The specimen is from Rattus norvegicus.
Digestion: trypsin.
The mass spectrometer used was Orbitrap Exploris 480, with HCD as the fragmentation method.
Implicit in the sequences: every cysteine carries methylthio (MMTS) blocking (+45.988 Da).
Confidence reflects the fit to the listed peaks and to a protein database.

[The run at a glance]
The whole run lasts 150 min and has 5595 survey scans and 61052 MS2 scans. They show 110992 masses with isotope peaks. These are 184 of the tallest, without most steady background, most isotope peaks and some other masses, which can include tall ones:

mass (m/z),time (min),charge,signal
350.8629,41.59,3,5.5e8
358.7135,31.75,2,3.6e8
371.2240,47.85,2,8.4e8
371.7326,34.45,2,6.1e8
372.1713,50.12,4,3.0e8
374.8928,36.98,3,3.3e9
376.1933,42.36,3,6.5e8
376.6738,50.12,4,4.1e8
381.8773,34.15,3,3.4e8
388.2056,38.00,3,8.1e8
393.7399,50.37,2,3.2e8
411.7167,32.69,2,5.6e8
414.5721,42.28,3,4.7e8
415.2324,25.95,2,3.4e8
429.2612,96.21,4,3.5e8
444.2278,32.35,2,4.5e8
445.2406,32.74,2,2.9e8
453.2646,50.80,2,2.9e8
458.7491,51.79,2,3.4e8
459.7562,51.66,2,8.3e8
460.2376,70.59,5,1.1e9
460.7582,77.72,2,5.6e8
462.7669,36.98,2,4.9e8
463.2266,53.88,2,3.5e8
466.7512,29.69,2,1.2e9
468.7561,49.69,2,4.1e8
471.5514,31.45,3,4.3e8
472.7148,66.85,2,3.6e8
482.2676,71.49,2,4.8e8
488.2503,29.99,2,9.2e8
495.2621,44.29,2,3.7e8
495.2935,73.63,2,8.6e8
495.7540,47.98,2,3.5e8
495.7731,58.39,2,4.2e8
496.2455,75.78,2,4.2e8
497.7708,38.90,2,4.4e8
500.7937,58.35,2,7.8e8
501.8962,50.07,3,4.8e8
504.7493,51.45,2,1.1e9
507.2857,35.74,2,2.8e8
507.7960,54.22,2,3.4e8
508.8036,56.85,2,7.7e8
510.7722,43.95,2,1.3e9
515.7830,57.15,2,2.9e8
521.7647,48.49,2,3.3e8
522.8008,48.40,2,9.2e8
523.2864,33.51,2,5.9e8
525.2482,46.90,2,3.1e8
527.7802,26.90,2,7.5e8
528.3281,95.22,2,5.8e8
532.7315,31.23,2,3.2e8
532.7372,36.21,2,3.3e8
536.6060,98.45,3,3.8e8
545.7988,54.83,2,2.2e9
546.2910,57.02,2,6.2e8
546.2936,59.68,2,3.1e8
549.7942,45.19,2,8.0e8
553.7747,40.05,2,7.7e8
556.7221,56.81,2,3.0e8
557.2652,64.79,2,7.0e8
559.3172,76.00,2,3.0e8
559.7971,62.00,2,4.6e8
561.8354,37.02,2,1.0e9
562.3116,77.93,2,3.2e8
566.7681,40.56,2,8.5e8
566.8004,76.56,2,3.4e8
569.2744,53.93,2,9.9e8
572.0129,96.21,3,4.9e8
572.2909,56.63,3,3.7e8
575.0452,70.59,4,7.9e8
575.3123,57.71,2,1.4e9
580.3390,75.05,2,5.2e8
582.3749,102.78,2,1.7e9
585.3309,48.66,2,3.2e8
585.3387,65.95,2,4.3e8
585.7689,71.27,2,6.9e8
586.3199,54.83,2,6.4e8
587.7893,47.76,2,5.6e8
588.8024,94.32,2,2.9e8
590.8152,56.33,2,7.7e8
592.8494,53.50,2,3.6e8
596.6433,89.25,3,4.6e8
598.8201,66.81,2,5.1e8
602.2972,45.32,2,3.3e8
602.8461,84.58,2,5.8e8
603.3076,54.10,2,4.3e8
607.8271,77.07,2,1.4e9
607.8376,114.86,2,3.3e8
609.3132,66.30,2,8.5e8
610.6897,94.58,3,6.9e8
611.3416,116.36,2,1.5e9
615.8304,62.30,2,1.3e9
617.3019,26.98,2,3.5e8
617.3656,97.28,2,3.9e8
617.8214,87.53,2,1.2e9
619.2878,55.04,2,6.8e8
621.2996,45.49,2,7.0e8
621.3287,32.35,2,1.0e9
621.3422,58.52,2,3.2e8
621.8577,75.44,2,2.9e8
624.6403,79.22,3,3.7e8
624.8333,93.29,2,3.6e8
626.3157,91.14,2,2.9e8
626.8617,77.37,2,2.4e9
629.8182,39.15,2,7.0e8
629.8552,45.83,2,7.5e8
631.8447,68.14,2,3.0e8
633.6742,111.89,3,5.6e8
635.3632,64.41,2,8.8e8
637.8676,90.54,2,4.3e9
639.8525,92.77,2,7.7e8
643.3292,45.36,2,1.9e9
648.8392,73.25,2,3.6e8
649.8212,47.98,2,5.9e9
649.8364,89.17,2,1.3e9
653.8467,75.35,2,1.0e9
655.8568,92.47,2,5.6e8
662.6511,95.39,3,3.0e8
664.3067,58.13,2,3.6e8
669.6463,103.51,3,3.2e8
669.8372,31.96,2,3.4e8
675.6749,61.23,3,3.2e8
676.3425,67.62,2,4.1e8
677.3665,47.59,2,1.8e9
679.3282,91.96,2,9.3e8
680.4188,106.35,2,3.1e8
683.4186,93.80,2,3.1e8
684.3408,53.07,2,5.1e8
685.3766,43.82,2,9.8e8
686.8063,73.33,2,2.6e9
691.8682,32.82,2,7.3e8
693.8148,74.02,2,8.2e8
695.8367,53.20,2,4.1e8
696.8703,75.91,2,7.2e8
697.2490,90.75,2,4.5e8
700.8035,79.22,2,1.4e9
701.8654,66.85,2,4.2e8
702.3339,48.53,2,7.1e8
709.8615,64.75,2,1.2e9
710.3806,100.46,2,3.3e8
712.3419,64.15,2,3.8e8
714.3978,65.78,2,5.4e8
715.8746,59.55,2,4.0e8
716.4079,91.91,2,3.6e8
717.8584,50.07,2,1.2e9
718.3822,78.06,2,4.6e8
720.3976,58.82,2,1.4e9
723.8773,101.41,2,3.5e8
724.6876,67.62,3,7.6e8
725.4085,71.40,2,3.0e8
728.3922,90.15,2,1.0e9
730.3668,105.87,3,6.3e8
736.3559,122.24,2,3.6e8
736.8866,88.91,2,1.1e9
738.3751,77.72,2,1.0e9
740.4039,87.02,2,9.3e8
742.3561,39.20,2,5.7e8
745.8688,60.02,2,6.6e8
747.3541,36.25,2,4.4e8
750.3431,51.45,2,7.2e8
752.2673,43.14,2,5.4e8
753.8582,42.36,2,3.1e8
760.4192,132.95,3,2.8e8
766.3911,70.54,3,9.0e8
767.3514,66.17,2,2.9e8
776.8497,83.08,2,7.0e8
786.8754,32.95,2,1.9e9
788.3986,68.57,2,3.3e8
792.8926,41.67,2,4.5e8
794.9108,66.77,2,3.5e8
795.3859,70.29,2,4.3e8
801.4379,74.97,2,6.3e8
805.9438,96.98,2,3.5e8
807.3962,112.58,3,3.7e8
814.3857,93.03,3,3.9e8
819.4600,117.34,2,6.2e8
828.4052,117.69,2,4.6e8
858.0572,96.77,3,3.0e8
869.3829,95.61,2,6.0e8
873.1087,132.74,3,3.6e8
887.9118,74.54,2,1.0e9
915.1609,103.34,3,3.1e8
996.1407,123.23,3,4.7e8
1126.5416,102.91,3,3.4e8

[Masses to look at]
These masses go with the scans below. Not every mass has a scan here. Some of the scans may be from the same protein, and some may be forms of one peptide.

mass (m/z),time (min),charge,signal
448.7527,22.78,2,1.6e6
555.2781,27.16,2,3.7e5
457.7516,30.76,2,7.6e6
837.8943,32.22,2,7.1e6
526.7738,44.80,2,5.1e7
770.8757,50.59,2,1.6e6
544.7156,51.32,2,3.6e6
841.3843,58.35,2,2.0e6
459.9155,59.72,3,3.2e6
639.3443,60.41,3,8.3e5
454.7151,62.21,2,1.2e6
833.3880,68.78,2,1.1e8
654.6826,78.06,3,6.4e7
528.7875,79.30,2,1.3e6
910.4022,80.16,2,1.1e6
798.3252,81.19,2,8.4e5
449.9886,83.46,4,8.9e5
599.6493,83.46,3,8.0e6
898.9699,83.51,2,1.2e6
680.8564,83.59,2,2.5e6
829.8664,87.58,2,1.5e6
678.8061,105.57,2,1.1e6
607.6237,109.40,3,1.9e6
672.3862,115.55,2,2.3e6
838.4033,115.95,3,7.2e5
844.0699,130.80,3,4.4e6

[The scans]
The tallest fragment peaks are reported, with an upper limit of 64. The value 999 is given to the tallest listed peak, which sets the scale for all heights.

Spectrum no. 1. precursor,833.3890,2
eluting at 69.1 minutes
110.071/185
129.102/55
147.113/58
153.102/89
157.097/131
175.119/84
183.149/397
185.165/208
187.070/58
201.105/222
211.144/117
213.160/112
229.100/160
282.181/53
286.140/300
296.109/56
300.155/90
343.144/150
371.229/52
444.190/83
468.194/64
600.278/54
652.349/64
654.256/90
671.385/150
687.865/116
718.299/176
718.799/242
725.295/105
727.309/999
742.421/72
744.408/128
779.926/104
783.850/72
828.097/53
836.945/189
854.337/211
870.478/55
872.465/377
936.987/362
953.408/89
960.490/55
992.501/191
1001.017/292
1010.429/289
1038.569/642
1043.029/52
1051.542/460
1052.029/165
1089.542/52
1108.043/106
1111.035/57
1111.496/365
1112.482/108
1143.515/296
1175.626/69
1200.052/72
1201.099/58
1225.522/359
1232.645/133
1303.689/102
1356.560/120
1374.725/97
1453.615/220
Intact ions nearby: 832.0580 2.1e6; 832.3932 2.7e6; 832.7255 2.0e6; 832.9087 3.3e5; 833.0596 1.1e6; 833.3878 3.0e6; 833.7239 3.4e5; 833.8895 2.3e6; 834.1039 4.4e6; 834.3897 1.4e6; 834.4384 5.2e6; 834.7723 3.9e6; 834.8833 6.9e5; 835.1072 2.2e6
Likeliest peptide: VLPMNTGVEAGETACK
Estimated confidence: confident
Source protein: Ornithine aminotransferase, mitochondrial (Oat, P04182)
Fragment assignments: 147.113 y(1), 296.109 y(2), 468.194 y(4), 654.256 y(6), 725.295 y(7), 854.337 y(8), 953.408 y(9), 1010.429 y(10), 1225.522 y(12), 1356.560 y(13), 1453.615 y(14), 727.309 y(14)^2+, 783.850 y(15)^2+, 213.160 b(2), 129.102 y(1)-H2O, 718.299 y(14)-H2O^2+, 718.799 y(14)-NH3^2+, 185.165 a(2), 286.140 int(GVE), 300.155 int(VEA), 343.144 int(PMN), 444.190 int(PMNT), 600.278 int(PMNTGV)

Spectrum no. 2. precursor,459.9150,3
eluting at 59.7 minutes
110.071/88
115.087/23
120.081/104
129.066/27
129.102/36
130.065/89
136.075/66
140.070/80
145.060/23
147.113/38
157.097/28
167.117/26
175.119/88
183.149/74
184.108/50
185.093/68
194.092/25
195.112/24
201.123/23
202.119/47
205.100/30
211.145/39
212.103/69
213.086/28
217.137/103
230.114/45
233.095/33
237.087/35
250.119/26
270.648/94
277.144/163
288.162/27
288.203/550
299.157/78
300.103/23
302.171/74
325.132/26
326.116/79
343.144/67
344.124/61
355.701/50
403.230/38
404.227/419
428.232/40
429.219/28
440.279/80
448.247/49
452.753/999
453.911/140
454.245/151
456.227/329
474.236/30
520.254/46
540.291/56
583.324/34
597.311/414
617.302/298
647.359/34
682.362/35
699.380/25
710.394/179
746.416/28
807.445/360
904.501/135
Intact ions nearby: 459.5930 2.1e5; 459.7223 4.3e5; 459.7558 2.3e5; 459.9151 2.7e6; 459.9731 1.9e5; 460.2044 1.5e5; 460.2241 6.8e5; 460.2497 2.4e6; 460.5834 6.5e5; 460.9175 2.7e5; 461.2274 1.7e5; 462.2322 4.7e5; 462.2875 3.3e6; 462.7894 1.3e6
Likeliest peptide: QTMIPPLGHDLR
Estimated confidence: confident
Source protein: Acyl-CoA thioesterase 4 (Acot4, D3ZIQ1)
Fragment assignments: 175.119 y(1), 288.203 y(2), 403.230 y(3), 202.119 y(3)^2+, 540.291 y(4), 270.648 y(4)^2+, 597.311 y(5), 299.157 y(5)^2+, 710.394 y(6), 355.701 y(6)^2+, 807.445 y(7), 404.227 y(7)^2+, 904.501 y(8), 452.753 y(8)^2+, 230.114 b(2), 474.236 b(4), 212.103 b(2)-H2O, 213.086 b(2)-NH3, 343.144 b(3)-H2O, 344.124 b(3)-NH3, 456.227 b(4)-H2O, 453.911 precursor-H2O^3+, 167.117 int(PP-CO), 183.149 int(IP-CO), 195.112 int(PP), 205.100 int(TM-CO), 211.145 int(IP), 233.095 int(TM), 520.254 int(PLGHD), 617.302 int(PPLGHD), 110.071 H immonium, 454.245 precursor-H2O^3+ iso1

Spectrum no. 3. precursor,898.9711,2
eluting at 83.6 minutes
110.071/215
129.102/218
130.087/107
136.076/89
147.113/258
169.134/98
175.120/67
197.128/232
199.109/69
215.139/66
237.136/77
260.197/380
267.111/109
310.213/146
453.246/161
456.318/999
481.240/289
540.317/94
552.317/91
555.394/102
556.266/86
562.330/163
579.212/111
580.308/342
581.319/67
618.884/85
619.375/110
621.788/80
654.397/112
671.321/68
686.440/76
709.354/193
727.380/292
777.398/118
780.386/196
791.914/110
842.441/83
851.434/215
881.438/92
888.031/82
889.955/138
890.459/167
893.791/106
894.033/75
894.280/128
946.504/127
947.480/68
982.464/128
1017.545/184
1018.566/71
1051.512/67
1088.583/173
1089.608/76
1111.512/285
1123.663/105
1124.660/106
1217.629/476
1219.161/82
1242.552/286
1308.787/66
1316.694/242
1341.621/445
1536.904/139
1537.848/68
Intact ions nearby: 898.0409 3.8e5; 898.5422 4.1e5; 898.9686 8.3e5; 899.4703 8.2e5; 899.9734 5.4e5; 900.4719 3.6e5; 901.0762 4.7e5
Likeliest peptide: ITEHVEAAMEMVPVLK
Estimated confidence: confident
Source protein: Dimethylglycine dehydrogenase, mitochondrial (Dmgdh, Q63342)
Fragment assignments: 147.113 y(1), 260.197 y(2), 456.318 y(4), 555.394 y(5), 686.440 y(6), 946.504 y(8), 1017.545 y(9), 1088.583 y(10), 1217.629 y(11), 1316.694 y(12), 727.380 y(13)^2+, 791.914 y(14)^2+, 842.441 y(15)^2+, 215.139 b(2), 481.240 b(4), 580.308 b(5), 709.354 b(6), 780.386 b(7), 851.434 b(8), 982.464 b(9), 1111.512 b(10), 556.266 b(10)^2+, 1242.552 b(11), 621.788 b(11)^2+, 1341.621 b(12), 671.321 b(12)^2+, 129.102 y(1)-H2O, 130.087 y(1)-NH3, 197.128 b(2)-H2O, 453.246 a(4), 552.317 a(5), 889.955 precursor-H2O^2+, 890.459 precursor-NH3^2+, 237.136 int(HV), 267.111 int(EH), 310.213 int(PVL), 110.071 H immonium

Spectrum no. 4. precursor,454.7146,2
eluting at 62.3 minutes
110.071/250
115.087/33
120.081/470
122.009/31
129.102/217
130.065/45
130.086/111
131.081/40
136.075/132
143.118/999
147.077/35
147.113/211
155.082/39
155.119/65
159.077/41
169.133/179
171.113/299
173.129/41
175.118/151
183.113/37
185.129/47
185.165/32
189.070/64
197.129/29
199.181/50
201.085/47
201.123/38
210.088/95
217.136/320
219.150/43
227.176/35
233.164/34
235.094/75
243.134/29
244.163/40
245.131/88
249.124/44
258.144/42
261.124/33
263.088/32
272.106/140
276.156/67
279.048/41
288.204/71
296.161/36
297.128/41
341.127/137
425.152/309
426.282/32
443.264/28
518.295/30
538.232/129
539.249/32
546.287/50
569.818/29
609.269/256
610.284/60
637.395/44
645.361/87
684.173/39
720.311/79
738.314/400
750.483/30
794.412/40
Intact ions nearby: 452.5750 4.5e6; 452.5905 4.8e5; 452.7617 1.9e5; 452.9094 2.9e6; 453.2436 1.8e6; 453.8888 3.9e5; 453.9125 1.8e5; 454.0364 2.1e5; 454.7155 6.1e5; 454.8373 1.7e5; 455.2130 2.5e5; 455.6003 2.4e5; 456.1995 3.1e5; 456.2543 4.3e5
Likeliest peptide: GLEAICEK
Estimated confidence: confident
Source protein: Delta(24)-sterol reductase (Dhcr24, Q5BQE6)
Fragment assignments: 147.113 y(1), 276.156 y(2), 425.152 y(3), 538.232 y(4), 609.269 y(5), 738.314 y(6), 171.113 b(2), 129.102 y(1)-H2O, 130.086 y(1)-NH3, 258.144 y(2)-H2O, 720.311 y(6)-H2O, 143.118 a(2), 185.129 int(AI), 201.085 int(EA), 235.094 int(IC-CO), 243.134 int(LE), 263.088 int(IC), 279.048 int(CE)

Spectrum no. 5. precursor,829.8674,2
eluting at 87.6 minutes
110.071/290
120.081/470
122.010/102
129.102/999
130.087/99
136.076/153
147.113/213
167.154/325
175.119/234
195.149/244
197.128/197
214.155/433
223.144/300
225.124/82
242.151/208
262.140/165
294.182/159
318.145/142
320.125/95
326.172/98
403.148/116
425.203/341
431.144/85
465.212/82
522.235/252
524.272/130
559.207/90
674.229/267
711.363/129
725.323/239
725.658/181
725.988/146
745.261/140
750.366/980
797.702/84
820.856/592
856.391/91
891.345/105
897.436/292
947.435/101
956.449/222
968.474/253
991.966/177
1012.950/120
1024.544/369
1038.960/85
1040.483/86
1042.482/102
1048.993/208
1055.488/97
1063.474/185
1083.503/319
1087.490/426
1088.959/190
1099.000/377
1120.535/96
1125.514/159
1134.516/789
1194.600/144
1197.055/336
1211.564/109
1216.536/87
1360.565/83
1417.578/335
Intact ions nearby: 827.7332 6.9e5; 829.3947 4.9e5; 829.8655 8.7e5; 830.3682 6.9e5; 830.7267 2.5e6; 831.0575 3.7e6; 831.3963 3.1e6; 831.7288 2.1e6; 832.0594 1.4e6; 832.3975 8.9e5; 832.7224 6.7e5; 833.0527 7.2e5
Likeliest peptide: QLGCQDAFPEVYDK
Estimated confidence: confident
Source protein: Delta(24)-sterol reductase (Dhcr24, Q5BQE6)
Fragment assignments: 147.113 y(1), 262.140 y(2), 425.203 y(3), 524.272 y(4), 750.366 y(6), 897.436 y(7), 968.474 y(8), 1083.503 y(9), 1211.564 y(10), 1360.565 y(11), 1417.578 y(12), 242.151 b(2), 129.102 y(1)-H2O, 130.087 y(1)-NH3, 225.124 b(2)-NH3, 431.144 b(4)-NH3, 559.207 b(5)-NH3, 674.229 b(6)-NH3, 745.261 b(7)-NH3, 891.345 b(8)-H2O, 214.155 a(2), 820.856 precursor-H2O^2+, 326.172 int(PEV), 120.081 F immonium, 136.076 Y immonium

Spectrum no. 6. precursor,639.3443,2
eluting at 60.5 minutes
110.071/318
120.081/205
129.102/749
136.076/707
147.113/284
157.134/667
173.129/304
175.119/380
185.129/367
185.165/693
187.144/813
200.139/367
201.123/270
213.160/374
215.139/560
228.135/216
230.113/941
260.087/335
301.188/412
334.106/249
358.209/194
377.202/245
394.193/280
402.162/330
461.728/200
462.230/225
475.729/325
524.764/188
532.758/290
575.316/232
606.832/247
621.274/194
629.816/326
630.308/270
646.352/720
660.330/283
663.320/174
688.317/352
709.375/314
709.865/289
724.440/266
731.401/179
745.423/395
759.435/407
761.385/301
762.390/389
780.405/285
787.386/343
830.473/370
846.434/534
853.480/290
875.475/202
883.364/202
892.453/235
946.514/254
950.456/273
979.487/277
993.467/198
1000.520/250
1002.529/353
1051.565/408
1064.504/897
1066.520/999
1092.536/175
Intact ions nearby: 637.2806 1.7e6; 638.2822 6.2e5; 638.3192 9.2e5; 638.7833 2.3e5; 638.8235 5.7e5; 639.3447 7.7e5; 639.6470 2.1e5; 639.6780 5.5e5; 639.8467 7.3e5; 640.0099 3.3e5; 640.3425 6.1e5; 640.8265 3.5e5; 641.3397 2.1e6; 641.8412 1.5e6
Likeliest peptide: LGMTLVTTANEK
Estimated confidence: leaning
Fragment assignments: 147.113 y(1), 663.320 y(6), 762.390 y(7), 875.475 y(8), 1002.529 b(10), 129.102 y(1)-H2O

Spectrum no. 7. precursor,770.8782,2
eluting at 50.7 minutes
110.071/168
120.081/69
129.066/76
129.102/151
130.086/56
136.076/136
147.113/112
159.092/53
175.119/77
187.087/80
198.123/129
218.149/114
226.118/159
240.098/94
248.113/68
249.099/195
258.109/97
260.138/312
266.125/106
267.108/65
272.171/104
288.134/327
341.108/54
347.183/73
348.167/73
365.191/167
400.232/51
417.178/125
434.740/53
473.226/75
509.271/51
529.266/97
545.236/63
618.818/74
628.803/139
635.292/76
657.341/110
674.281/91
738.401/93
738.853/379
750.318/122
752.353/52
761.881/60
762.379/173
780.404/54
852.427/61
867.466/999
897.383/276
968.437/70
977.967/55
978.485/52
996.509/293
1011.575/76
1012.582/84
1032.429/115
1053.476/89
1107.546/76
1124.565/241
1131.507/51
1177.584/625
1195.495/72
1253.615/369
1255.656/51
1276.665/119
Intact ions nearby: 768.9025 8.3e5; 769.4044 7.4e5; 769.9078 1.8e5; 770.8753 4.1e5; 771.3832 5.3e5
Likeliest peptide: TWEQEPLQEQPR
Estimated confidence: confident
Source protein: Lipolysis-stimulated lipoprotein receptor (Lsr, Q9WU74)
Fragment assignments: 175.119 y(1), 272.171 y(2), 400.232 y(3), 529.266 y(4), 657.341 y(5), 867.466 y(7), 996.509 y(8), 1124.565 y(9), 1253.615 y(10), 288.134 b(2), 417.178 b(3), 545.236 b(4), 674.281 b(5), 978.485 y(8)-H2O, 1107.546 y(9)-NH3, 260.138 a(2), 761.881 precursor-H2O^2+, 159.092 W immonium

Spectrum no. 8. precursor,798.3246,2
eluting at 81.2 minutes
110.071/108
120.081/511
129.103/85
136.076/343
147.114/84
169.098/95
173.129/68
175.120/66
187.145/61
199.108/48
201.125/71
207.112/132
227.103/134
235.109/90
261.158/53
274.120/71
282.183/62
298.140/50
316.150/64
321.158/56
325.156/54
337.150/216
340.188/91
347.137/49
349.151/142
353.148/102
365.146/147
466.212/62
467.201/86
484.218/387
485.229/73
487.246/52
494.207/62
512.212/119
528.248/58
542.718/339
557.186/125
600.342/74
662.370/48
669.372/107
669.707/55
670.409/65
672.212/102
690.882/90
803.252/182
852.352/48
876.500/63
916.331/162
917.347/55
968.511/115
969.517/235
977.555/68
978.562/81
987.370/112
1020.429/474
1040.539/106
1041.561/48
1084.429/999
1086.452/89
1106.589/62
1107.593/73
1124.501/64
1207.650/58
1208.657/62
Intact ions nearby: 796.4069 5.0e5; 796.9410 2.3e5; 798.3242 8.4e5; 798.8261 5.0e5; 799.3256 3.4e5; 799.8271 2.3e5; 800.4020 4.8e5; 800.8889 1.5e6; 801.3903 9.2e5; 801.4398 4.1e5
Likeliest peptide: FSGGYPALMDCM(ox)NK
Estimated confidence: confident
Source protein: Nipsnap homolog 1 (Nipsnap1, A0A8I6ALY8)
Fragment assignments: 147.114 y(1), 261.158 y(2), 557.186 y(4), 672.212 y(5), 803.252 y(6), 916.331 y(7), 987.370 y(8), 1084.429 y(9), 542.718 y(9)^2+, 235.109 b(2), 349.151 b(4), 512.212 b(5), 129.103 y(1)-H2O, 1020.429 y(9)-CH4SO, 274.120 b(3)-H2O, 494.207 b(5)-H2O, 207.112 a(2), 321.158 a(4), 484.218 a(5), 169.098 int(PA), 282.183 int(PAL), 365.146 int(SGGY), 528.248 int(PALMD), 120.081 F immonium, 136.076 Y immonium

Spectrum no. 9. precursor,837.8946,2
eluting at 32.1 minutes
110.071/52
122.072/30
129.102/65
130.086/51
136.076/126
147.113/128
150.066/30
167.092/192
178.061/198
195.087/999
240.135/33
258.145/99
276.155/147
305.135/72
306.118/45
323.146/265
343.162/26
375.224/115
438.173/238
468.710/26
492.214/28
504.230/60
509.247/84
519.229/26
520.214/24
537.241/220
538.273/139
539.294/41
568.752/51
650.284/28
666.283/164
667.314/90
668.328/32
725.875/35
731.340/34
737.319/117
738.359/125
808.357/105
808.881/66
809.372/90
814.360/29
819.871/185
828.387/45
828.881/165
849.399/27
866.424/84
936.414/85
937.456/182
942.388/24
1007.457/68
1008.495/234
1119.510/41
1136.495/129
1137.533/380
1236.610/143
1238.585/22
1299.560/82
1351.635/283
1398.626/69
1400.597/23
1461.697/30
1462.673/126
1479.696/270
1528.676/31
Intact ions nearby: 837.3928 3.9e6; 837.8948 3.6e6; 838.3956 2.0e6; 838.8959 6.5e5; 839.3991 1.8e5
Likeliest peptide: GHQDVEAAQAEYVEK at M+1
Estimated confidence: fairly confident
Source protein: a variant or close relative of Propionyl-CoA carboxylase beta chain, mitochondrial (Pccb, P07633)
Fragment assignments: 147.113 y(1), 276.155 y(2), 375.224 y(3), 738.359 y(6), 866.424 y(7), 937.456 y(8), 1008.495 y(9), 1137.533 y(10), 1236.610 y(11), 1351.635 y(12), 1479.696 y(13), 808.881 y(14)^2+, 195.087 b(2), 323.146 b(3), 438.173 b(4), 537.241 b(5), 666.283 b(6), 737.319 b(7), 808.357 b(8), 936.414 b(9), 468.710 b(9)^2+, 1007.457 b(10), 504.230 b(10)^2+, 1136.495 b(11), 568.752 b(11)^2+, 1299.560 b(12), 650.284 b(12)^2+, 1398.626 b(13), 129.102 y(1)-H2O, 130.086 y(1)-NH3, 258.145 y(2)-H2O, 849.399 y(7)-NH3, 667.314 y(12)-H2O^2+, 1461.697 y(13)-H2O, 1462.673 y(13)-NH3, 731.340 y(13)-H2O^2+, 305.135 b(3)-H2O, 306.118 b(3)-NH3, 519.229 b(5)-H2O, 520.214 b(5)-NH3, 167.092 a(2), 509.247 a(5), 828.387 precursor-H2O^2+, 828.881 precursor-NH3^2+, 343.162 int(QDV), 110.071 H immonium, 136.076 Y immonium

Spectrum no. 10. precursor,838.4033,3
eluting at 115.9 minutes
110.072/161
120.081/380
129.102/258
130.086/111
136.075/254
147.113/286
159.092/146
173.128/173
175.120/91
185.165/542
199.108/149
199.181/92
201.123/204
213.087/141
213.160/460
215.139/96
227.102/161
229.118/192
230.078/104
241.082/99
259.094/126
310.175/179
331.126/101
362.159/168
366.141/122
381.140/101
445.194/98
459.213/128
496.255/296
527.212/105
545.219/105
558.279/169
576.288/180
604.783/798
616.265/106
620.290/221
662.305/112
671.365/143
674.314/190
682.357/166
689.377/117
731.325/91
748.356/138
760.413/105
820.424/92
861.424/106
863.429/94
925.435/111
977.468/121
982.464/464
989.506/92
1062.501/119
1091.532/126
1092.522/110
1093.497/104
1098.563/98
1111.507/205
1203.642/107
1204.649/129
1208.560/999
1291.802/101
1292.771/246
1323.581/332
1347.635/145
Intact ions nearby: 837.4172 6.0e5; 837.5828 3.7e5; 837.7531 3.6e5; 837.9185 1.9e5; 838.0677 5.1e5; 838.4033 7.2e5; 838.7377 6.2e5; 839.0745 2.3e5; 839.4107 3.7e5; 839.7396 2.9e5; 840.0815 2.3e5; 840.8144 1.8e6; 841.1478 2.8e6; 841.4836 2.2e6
Likeliest peptide: LVCLTLATDDVDPEGNESVWYK
Estimated confidence: tentative
Next best: LVCLTLATDNVDPEGNESVWYK at M+1 (doubtful)
Source protein: Dimethylglycine dehydrogenase, mitochondrial (Dmgdh, Q63342), if the peptide is right
Fragment assignments (top candidate): 147.113 y(1), 310.175 y(2), 496.255 y(3), 682.357 y(5), 925.435 y(7), 982.464 y(8), 1111.507 y(9), 1208.560 y(10), 604.783 y(10)^2+, 1323.581 y(11), 213.160 b(2), 362.159 b(3), 576.288 b(5), 689.377 b(6), 760.413 b(7), 129.102 y(1)-H2O, 130.086 y(1)-NH3, 1093.497 y(9)-H2O, 558.279 b(5)-H2O, 671.365 b(6)-H2O, 185.165 a(2), 199.108 int(PE-CO), 213.087 int(DP), 215.139 int(LT), 227.102 int(PE), 331.126 int(NES), 527.212 int(PEGNE), 136.075 Y immonium, 159.092 W immonium

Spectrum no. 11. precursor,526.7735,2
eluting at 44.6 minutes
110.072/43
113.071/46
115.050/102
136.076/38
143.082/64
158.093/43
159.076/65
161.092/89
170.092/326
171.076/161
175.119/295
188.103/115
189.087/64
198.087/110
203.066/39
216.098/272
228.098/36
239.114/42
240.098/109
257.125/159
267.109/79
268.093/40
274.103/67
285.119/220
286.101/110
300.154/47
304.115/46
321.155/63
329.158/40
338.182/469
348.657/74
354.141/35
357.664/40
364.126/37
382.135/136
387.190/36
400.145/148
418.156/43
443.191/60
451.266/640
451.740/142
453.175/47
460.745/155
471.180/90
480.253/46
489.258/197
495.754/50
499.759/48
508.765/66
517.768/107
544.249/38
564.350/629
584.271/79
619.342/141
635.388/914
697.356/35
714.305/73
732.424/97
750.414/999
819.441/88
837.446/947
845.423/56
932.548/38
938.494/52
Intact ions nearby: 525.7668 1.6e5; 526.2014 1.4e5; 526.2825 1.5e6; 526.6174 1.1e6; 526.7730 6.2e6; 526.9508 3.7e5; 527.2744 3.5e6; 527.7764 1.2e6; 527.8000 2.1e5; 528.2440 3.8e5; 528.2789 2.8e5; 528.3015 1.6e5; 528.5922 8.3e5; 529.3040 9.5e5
Likeliest peptide: GGTSDALLYR
Estimated confidence: confident
Source protein: Cytochrome c oxidase subunit 7A2, mitochondrial (Cox7a2, P35171)
Fragment assignments: 175.119 y(1), 338.182 y(2), 451.266 y(3), 564.350 y(4), 635.388 y(5), 750.414 y(6), 837.446 y(7), 938.494 y(8), 115.050 b(2), 216.098 b(3), 418.156 b(5), 158.093 y(1)-NH3, 321.155 y(2)-NH3, 819.441 y(7)-H2O, 460.745 y(8)-H2O^2+, 489.258 y(9)-H2O^2+, 198.087 b(3)-H2O, 285.119 b(4)-H2O, 400.145 b(5)-H2O, 471.180 b(6)-H2O, 584.271 b(7)-H2O, 697.356 b(8)-H2O, 188.103 a(3), 517.768 precursor-H2O^2+, 159.076 int(GT), 161.092 int(TS-CO), 171.076 int(TS-H2O), 189.087 int(TS), 203.066 int(SD), 274.103 int(SDA), 286.101 int(TSD-H2O), 300.154 int(DAL), 304.115 int(TSD), 387.190 int(SDAL), 136.076 Y immonium

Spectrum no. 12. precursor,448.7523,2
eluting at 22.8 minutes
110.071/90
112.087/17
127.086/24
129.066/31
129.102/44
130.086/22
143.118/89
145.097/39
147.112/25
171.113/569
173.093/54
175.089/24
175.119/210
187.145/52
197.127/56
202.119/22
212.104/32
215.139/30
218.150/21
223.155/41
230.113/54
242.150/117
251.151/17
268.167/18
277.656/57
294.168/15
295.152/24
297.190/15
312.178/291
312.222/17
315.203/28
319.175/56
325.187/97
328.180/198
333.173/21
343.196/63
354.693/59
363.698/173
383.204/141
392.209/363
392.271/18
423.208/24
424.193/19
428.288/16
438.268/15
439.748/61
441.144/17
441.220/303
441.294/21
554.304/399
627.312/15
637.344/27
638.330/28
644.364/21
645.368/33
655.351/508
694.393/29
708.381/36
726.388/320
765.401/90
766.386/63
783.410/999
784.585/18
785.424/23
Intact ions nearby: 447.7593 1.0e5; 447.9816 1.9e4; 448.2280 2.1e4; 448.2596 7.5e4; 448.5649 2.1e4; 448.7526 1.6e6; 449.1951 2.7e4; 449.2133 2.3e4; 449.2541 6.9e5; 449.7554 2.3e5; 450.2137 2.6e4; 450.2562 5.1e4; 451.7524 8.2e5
Likeliest peptide: LGATLEHR
Estimated confidence: confident
Source protein: Thiamine-triphosphatase (Thtpa, Q8CGV7)
Fragment assignments: 175.119 y(1), 312.178 y(2), 441.220 y(3), 554.304 y(4), 277.656 y(4)^2+, 655.351 y(5), 328.180 y(5)^2+, 726.388 y(6), 363.698 y(6)^2+, 783.410 y(7), 392.209 y(7)^2+, 171.113 b(2), 242.150 b(3), 343.196 b(4), 294.168 y(2)-H2O, 295.152 y(2)-NH3, 423.208 y(3)-H2O, 424.193 y(3)-NH3, 637.344 y(5)-H2O, 638.330 y(5)-NH3, 319.175 y(5)-H2O^2+, 708.381 y(6)-H2O, 354.693 y(6)-H2O^2+, 765.401 y(7)-H2O, 766.386 y(7)-NH3, 383.204 y(7)-H2O^2+, 325.187 b(4)-H2O, 438.268 b(5)-H2O, 143.118 a(2), 315.203 a(4), 439.748 precursor-H2O^2+, 129.066 int(GA), 145.097 int(AT-CO), 173.093 int(AT), 187.145 int(TL-CO), 197.127 int(TL-H2O), 212.104 int(GAT-H2O), 215.139 int(TL), 230.113 int(GAT), 110.071 H immonium, 112.087 R-NH3 immonium

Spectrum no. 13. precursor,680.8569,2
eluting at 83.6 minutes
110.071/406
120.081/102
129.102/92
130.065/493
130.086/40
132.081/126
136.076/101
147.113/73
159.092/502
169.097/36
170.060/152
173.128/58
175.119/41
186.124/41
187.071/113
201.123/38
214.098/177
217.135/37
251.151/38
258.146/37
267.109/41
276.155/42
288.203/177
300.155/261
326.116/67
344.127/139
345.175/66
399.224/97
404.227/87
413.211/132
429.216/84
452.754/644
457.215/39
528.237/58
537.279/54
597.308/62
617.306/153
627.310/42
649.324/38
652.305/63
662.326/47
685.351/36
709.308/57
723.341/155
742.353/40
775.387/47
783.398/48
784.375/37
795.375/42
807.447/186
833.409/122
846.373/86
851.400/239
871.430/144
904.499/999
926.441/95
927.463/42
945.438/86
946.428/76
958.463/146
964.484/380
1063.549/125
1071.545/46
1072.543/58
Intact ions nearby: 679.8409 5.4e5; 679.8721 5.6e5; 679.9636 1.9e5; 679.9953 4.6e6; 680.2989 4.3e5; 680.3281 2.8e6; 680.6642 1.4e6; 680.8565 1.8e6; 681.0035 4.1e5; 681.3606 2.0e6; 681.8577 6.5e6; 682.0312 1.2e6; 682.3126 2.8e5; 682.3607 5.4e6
Against scan 2, the neutral mass is about 17.02 Da lighter. Recurring here: scan 2's y(1), y(2), y(5), y(7), y(7)^2+, y(8) and y(8)^2+. Moved by the same mass: that scan's b(4) to 457.215.
Likeliest peptide: (pyro)-QTMIPPLGHDLR
Estimated confidence: confident
Source protein: Acyl-CoA thioesterase 4 (Acot4, D3ZIQ1)
Fragment assignments: 175.119 y(1), 288.203 y(2), 597.308 y(5), 807.447 y(7), 404.227 y(7)^2+, 904.499 y(8), 452.754 y(8)^2+, 344.127 b(3), 457.215 b(4), 326.116 b(3)-H2O, 429.216 a(4), 617.306 int(PPLGHD), 110.071 H immonium
Probable second peptide in the scan: WWDNLNHLSPFVDHEK (3+), giving 147.113 y(1), 276.155 y(2), 413.211 y(3), 528.237 y(4), 627.310 y(5), 871.430 y(7), 958.463 y(8), 1071.545 y(9)

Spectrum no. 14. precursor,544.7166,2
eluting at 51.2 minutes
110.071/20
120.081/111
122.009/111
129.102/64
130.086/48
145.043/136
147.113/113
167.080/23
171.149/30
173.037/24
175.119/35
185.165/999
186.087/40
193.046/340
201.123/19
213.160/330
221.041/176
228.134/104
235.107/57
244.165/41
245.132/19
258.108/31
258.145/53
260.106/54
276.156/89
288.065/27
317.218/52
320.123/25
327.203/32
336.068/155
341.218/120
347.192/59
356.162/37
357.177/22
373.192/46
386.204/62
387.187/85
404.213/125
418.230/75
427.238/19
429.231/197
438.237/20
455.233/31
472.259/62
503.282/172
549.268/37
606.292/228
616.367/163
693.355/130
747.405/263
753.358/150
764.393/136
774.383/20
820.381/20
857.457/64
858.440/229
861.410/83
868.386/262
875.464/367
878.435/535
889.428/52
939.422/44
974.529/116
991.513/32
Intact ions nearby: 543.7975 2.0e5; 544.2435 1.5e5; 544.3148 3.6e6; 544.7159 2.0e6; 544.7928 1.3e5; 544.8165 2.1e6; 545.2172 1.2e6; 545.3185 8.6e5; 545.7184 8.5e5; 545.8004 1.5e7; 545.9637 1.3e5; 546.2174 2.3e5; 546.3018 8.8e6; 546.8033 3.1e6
Likeliest peptide: CADFGMAAEK
Estimated confidence: confident
Source protein: Propionyl-CoA carboxylase beta chain, mitochondrial (Pccb, P07633)
Fragment assignments: 147.113 y(1), 276.156 y(2), 347.192 y(3), 418.230 y(4), 549.268 y(5), 606.292 y(6), 753.358 y(7), 868.386 y(8), 939.422 y(9), 221.041 b(2), 336.068 b(3), 129.102 y(1)-H2O, 130.086 y(1)-NH3, 258.145 y(2)-H2O, 122.009 a(1), 193.046 a(2), 260.106 int(GMA), 320.123 int(DFG), 120.081 F immonium

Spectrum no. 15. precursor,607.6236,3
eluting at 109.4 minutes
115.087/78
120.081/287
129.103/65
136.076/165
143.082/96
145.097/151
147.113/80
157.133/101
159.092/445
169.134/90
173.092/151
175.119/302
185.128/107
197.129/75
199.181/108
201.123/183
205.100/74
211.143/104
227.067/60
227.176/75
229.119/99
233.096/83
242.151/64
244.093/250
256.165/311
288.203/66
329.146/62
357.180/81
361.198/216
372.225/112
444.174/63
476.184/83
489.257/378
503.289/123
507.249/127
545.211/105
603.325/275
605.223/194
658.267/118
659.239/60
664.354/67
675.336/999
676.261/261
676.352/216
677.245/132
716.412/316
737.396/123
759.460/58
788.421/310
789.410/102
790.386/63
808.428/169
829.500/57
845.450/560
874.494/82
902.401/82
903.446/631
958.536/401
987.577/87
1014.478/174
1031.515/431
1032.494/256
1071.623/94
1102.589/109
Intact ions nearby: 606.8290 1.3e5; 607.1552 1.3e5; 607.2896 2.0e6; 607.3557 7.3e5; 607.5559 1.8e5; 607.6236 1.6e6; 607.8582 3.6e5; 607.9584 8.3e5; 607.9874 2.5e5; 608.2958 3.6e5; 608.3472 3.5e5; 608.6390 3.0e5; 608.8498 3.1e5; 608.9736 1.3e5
Likeliest peptide: MTDQEAIQDLWQWR at M+1
Estimated confidence: leaning
Next best: MTDQEAIEDLWQWR (doubtful)
Source protein: Nucleophosmin (Npm1, P13084), if the peptide is right
Fragment assignments (top candidate): 175.119 y(1), 361.198 y(2), 489.257 y(3), 675.336 y(4), 788.421 y(5), 903.446 y(6), 1031.515 y(7), 233.096 b(2), 476.184 b(4), 605.223 b(5), 676.261 b(6), 1014.478 y(7)-NH3, 507.249 y(7)-H2O^2+, 659.239 b(6)-NH3, 205.100 a(2), 157.133 int(AI-CO), 185.128 int(AI), 201.123 int(DL-CO), 229.119 int(DL), 242.151 int(IQ), 244.093 int(DQ), 329.146 int(QEA), 357.180 int(IQD), 444.174 int(DQEA), 159.092 W immonium

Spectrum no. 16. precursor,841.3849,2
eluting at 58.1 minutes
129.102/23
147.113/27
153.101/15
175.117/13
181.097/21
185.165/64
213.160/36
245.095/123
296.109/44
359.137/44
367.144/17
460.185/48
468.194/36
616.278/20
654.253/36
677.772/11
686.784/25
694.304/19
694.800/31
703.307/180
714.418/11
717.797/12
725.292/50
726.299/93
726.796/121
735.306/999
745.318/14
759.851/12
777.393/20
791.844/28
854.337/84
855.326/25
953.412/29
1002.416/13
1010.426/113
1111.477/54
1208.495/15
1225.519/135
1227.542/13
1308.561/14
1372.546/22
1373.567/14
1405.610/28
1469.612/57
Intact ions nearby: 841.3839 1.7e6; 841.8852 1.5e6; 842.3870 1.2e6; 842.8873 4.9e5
Compared with scan 1, the neutral mass is about 15.99 Da heavier. The peaks in common include that scan's y(2), y(4), y(6), y(7), y(8), y(9), y(10) and y(12). Moved by the same mass, divided by the ion's charge: that scan's y(13) to 1372.546, y(14) to 1469.612, y(14)^2+ to 735.306, y(15)^2+ to 791.844.
Likeliest peptide: VLPM(ox)NTGVEAGETACK
Estimated confidence: confident
Source protein: Ornithine aminotransferase, mitochondrial (Oat, P04182)
Fragment assignments: 147.113 y(1), 296.109 y(2), 367.144 y(3), 468.194 y(4), 654.253 y(6), 725.292 y(7), 854.337 y(8), 953.412 y(9), 1010.426 y(10), 1111.477 y(11), 1225.519 y(12), 1372.546 y(13), 686.784 y(13)^2+, 1469.612 y(14), 735.306 y(14)^2+, 791.844 y(15)^2+, 213.160 b(2), 129.102 y(1)-H2O, 1208.495 y(12)-NH3, 1308.561 y(13)-CH4SO, 677.772 y(13)-H2O^2+, 1405.610 y(14)-CH4SO, 703.307 y(14)-CH4SO^2+, 726.299 y(14)-H2O^2+, 726.796 y(14)-NH3^2+, 759.851 y(15)-CH4SO^2+, 185.165 a(2), 245.095 int(PM(ox)), 359.137 int(PM(ox)N), 460.185 int(PM(ox)NT), 616.278 int(PM(ox)NTGV)

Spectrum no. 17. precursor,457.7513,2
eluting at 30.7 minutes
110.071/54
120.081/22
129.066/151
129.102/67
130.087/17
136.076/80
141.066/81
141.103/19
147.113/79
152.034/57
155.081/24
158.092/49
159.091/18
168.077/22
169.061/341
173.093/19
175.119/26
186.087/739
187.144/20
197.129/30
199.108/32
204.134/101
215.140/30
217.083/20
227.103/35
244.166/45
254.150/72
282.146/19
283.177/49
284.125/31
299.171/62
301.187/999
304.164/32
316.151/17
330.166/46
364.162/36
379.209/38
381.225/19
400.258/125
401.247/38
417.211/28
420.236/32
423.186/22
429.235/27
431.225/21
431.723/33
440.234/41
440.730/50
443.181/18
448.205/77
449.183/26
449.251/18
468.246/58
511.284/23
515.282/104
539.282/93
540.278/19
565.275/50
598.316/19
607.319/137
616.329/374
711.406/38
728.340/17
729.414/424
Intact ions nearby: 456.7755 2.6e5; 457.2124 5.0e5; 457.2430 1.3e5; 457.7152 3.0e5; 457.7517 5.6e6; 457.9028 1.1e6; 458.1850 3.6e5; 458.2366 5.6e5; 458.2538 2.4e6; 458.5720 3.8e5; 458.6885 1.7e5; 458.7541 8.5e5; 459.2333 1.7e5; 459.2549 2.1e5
Likeliest peptide: GQLTDVPGK
Estimated confidence: confident
Source protein: Lysophospholipid acyltransferase 5 (Lpcat3, Q5FVN0)
Fragment assignments: 147.113 y(1), 204.134 y(2), 301.187 y(3), 400.258 y(4), 515.282 y(5), 616.329 y(6), 729.414 y(7), 429.235 y(8)^2+, 186.087 b(2), 299.171 b(3), 129.102 y(1)-H2O, 130.087 y(1)-NH3, 283.177 y(3)-H2O, 598.316 y(6)-H2O, 711.406 y(7)-H2O, 420.236 y(8)-H2O^2+, 168.077 b(2)-H2O, 169.061 b(2)-NH3, 282.146 b(3)-NH3, 158.092 a(2), 155.081 int(PG), 187.144 int(LT-CO), 197.129 int(VP), 215.140 int(LT), 217.083 int(TD), 254.150 int(VPG), 316.151 int(TDV), 330.166 int(LTD)

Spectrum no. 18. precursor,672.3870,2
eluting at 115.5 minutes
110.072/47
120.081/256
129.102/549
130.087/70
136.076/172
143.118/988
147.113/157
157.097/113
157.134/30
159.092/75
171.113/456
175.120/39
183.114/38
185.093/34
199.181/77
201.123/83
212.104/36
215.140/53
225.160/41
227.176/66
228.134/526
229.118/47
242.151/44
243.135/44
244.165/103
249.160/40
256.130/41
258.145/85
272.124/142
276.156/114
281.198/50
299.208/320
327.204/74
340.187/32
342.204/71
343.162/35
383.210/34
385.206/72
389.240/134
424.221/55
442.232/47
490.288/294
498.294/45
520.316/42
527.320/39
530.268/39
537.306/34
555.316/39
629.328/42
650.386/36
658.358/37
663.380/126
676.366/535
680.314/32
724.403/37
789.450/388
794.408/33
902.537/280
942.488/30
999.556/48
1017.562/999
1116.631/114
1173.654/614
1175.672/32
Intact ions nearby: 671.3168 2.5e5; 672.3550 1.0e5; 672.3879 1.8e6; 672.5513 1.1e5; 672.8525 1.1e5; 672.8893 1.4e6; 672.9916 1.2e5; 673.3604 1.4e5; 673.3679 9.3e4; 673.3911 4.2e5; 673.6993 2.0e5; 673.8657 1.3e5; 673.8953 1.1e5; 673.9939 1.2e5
Likeliest peptide: GLGVDLLWTLEK
Estimated confidence: confident
Source protein: Amine oxidase (Q7TP38)
Fragment assignments: 147.113 y(1), 276.156 y(2), 389.240 y(3), 490.288 y(4), 676.366 y(5), 789.450 y(6), 902.537 y(7), 1017.562 y(8), 1116.631 y(9), 1173.654 y(10), 171.113 b(2), 228.134 b(3), 327.204 b(4), 442.232 b(5), 555.316 b(6), 129.102 y(1)-H2O, 130.087 y(1)-NH3, 258.145 y(2)-H2O, 658.358 y(5)-H2O, 999.556 y(8)-H2O, 424.221 b(5)-H2O, 537.306 b(6)-H2O, 650.386 b(7)-H2O, 143.118 a(2), 299.208 a(4), 527.320 a(6), 663.380 precursor-H2O^2+, 157.097 int(GV), 199.181 int(LL-CO), 201.123 int(DL-CO), 215.140 int(TL), 227.176 int(LL), 229.118 int(DL), 243.135 int(LE), 272.124 int(GVD), 342.204 int(DLL), 385.206 int(LGVD), 159.092 W immonium

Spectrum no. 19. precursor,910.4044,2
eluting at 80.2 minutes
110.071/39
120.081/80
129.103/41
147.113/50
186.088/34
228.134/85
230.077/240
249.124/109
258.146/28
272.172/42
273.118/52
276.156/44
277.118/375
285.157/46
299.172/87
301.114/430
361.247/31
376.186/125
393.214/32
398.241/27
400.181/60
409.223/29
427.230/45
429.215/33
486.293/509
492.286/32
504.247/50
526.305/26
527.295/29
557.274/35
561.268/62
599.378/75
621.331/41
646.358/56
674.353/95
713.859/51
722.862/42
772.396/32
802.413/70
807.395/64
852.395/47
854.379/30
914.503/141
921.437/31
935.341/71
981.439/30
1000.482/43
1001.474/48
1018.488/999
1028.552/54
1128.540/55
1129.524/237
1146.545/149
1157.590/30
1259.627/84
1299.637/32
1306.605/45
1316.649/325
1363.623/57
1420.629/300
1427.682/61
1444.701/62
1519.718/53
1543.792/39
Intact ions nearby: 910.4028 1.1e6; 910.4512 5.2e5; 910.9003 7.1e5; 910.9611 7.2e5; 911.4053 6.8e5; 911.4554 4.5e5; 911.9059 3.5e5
Likeliest peptide: NDAVGGCENPSMIPIEK
Estimated confidence: confident
Source protein: Acyl-CoA thioesterase 4 (Acot4, D3ZIQ1)
Fragment assignments: 147.113 y(1), 276.156 y(2), 486.293 y(4), 599.378 y(5), 914.503 y(8), 1028.552 y(9), 1157.590 y(10), 1306.605 y(11), 1363.623 y(12), 1420.629 y(13), 1519.718 y(14), 230.077 b(2), 301.114 b(3), 400.181 b(4), 129.103 y(1)-H2O, 258.146 y(2)-H2O, 273.118 a(3), 228.134 int(AVG), 285.157 int(AVGG), 429.215 int(PSMI)

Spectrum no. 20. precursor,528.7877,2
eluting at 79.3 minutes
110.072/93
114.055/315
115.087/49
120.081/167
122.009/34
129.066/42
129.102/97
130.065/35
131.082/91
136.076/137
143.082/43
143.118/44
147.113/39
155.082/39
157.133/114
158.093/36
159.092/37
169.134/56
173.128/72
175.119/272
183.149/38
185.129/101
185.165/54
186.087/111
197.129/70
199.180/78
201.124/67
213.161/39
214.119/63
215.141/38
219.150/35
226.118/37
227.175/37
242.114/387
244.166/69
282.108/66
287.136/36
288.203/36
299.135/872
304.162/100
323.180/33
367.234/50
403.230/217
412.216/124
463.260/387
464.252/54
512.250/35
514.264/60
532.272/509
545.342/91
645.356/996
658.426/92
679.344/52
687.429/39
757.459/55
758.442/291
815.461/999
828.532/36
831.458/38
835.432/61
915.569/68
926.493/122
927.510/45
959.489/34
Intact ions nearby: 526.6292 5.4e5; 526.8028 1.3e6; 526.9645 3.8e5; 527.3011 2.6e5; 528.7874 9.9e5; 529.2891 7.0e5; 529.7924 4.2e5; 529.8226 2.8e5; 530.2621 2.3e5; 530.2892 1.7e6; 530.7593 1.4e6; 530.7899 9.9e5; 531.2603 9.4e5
Likeliest peptide: (ac)-AQGLIEVER
Estimated confidence: confident
Source protein: Thiamine-triphosphatase (Thtpa, Q8CGV7)
Fragment assignments: 175.119 y(1), 304.162 y(2), 403.230 y(3), 532.272 y(4), 645.356 y(5), 323.180 y(5)^2+, 758.442 y(6), 815.461 y(7), 114.055 b(1), 242.114 b(2), 299.135 b(3), 412.216 b(4), 158.093 y(1)-NH3, 287.136 y(2)-NH3, 514.264 y(4)-H2O, 926.493 y(8)-NH3, 463.260 y(8)-H2O^2+, 282.108 b(3)-NH3, 214.119 a(2), 186.087 int(QG), 199.180 int(LI-CO), 227.175 int(LI)

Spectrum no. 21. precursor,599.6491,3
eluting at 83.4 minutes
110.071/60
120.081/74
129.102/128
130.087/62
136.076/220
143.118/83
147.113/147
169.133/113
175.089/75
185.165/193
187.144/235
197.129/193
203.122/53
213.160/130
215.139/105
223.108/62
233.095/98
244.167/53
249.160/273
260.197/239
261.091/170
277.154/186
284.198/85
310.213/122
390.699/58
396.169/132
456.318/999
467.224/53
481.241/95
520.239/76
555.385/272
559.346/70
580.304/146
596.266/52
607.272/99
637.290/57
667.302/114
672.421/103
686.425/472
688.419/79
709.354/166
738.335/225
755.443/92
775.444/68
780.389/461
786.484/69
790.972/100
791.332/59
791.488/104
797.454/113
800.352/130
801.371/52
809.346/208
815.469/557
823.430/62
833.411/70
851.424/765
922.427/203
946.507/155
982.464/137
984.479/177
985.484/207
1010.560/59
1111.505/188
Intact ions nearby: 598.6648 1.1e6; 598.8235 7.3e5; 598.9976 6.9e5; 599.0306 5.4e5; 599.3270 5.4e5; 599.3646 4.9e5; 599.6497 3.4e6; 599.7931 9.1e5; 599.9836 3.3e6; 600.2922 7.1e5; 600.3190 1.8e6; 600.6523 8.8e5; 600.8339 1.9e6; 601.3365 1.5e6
The same neutral mass as scan 3, at another charge and at about the same time. Recurring here: that scan's b(9), b(10), y(1), y(2), y(4), y(5), y(6) and y(8).
Likeliest peptide: ITEHVEAAMEMVPVLK
Estimated confidence: confident
Source protein: Dimethylglycine dehydrogenase, mitochondrial (Dmgdh, Q63342)
Fragment assignments: 147.113 y(1), 260.197 y(2), 456.318 y(4), 555.385 y(5), 686.425 y(6), 815.469 y(7), 946.507 y(8), 215.139 b(2), 481.241 b(4), 580.304 b(5), 709.354 b(6), 780.389 b(7), 390.699 b(7)^2+, 851.424 b(8), 982.464 b(9), 1111.505 b(10), 129.102 y(1)-H2O, 130.087 y(1)-NH3, 797.454 y(7)-H2O, 197.129 b(2)-H2O, 833.411 b(8)-H2O, 187.144 a(2), 823.430 a(8), 233.095 int(ME-CO), 261.091 int(ME), 310.213 int(PVL), 467.224 int(TEHV), 110.071 H immonium
Probable second peptide in the scan: VIALYDFEAR (2+), giving 213.160 b(2), 284.198 b(3), 637.290 y(5), 800.352 y(6), 984.479 y(8)

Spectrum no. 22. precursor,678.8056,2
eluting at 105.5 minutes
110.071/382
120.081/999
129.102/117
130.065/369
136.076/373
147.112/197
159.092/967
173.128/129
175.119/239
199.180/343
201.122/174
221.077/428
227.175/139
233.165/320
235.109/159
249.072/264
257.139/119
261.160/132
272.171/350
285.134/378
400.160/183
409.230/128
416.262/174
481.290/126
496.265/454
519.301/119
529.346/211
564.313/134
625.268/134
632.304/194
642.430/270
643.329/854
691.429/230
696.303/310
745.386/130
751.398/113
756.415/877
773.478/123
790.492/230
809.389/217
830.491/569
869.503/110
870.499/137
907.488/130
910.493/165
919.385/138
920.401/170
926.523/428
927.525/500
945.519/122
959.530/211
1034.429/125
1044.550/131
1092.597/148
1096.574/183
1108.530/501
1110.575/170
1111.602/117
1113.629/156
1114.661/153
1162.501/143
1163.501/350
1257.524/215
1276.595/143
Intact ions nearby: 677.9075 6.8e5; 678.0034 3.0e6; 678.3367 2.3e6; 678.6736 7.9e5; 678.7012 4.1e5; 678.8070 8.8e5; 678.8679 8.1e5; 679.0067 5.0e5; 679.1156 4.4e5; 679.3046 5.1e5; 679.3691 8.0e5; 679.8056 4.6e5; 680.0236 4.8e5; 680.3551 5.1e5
Likeliest peptide: VCCEGMLIQLR
Estimated confidence: confident
Source protein: PAT complex subunit CCDC47 (Ccdc47, Q5U2X6)
Fragment assignments: 175.119 y(1), 416.262 y(3), 529.346 y(4), 642.430 y(5), 830.491 y(7), 959.530 y(8), 1108.530 y(9), 1257.524 y(10), 249.072 b(2), 221.077 a(2)
Probable second peptide in the scan: FHDFLGDSWGILFSHPR (3+), giving 272.171 y(2), 285.134 b(2), 400.160 b(3), 409.230 y(3), 496.265 y(4), 643.329 y(5), 756.415 y(6), 869.503 y(7), 926.523 y(8), 1162.501 b(10)

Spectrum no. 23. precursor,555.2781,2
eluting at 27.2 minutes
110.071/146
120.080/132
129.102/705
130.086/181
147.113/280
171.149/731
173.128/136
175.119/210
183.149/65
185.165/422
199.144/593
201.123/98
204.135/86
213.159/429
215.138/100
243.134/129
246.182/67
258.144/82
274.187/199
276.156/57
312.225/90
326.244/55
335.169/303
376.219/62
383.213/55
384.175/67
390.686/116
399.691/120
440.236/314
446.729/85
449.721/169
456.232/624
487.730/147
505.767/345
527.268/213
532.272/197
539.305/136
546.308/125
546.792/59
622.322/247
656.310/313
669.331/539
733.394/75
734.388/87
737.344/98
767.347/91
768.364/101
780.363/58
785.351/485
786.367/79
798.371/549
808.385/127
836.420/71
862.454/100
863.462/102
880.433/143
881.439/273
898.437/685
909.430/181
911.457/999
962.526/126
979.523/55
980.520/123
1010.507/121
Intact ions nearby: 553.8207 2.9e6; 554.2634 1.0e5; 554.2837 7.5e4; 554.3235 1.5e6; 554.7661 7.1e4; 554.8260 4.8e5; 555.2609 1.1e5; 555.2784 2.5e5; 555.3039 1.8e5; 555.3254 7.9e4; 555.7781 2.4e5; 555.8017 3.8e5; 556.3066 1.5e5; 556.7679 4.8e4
Likeliest peptide: VTTADPYASGK
Estimated confidence: fairly confident
Source protein: Large ribosomal subunit protein bL19m (Mrpl19, A6IAH2)
Fragment assignments: 147.113 y(1), 204.135 y(2), 622.322 y(6), 737.344 y(7), 808.385 y(8), 909.430 y(9), 201.123 b(2), 129.102 y(1)-H2O, 130.086 y(1)-NH3, 173.128 a(2)

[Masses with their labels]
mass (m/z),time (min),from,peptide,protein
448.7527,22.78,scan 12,LGATLEHR,Thtpa
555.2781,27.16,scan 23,VTTADPYASGK,Mrpl19
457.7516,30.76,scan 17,GQLTDVPGK,Lpcat3
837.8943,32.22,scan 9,GHQDVEAAQAEYVEK at M+1,a variant or close relative of Pccb
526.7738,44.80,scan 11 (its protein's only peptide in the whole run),GGTSDALLYR,Cox7a2 (rests on one peptide)
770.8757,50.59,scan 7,TWEQEPLQEQPR,Lsr
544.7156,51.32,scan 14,CADFGMAAEK,Pccb
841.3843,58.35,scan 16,VLPM(ox)NTGVEAGETACK,Oat
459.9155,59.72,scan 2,QTMIPPLGHDLR,Acot4
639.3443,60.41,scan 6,LGMTLVTTANEK (uncertain),-
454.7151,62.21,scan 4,GLEAICEK,Dhcr24
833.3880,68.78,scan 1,VLPMNTGVEAGETACK,Oat
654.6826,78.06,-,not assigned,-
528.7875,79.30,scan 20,(ac)-AQGLIEVER,Thtpa
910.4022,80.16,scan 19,NDAVGGCENPSMIPIEK,Acot4
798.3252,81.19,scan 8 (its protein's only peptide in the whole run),FSGGYPALMDCM(ox)NK,Nipsnap1 (rests on one peptide)
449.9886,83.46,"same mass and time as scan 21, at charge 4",ITEHVEAAMEMVPVLK,Dmgdh
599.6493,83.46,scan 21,ITEHVEAAMEMVPVLK,Dmgdh
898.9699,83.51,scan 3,ITEHVEAAMEMVPVLK,Dmgdh
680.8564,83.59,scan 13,(pyro)-QTMIPPLGHDLR,Acot4
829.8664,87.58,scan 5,QLGCQDAFPEVYDK,Dhcr24
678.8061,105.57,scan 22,VCCEGMLIQLR,Ccdc47
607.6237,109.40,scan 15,MTDQEAIQDLWQWR at M+1 (uncertain),"Npm1, if the peptide is right"
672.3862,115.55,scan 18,GLGVDLLWTLEK,Amine oxidase (Q7TP38)
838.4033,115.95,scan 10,LVCLTLATDDVDPEGNESVWYK (uncertain),"Dmgdh, if the peptide is right"
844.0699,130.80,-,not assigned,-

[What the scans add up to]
- Scans 2, 13 and 19: 2 peptides of Acyl-CoA thioesterase 4 (Acot4, D3ZIQ1). These scans cover residues 339-350 and 367-383 of its 491 residues.
- Scans 4 and 5: 2 peptides of Delta(24)-sterol reductase (Dhcr24, Q5BQE6). These scans cover residues 247-254 and 496-509 of its 516 residues.
- Scans 9 and 14: 2 peptides of Propionyl-CoA carboxylase beta chain, mitochondrial (Pccb, P07633) or of its close relatives.
- Scans 12 and 20: 2 peptides of Thiamine-triphosphatase (Thtpa, Q8CGV7). These scans cover residues 2-10 and 25-32 of its 224 residues.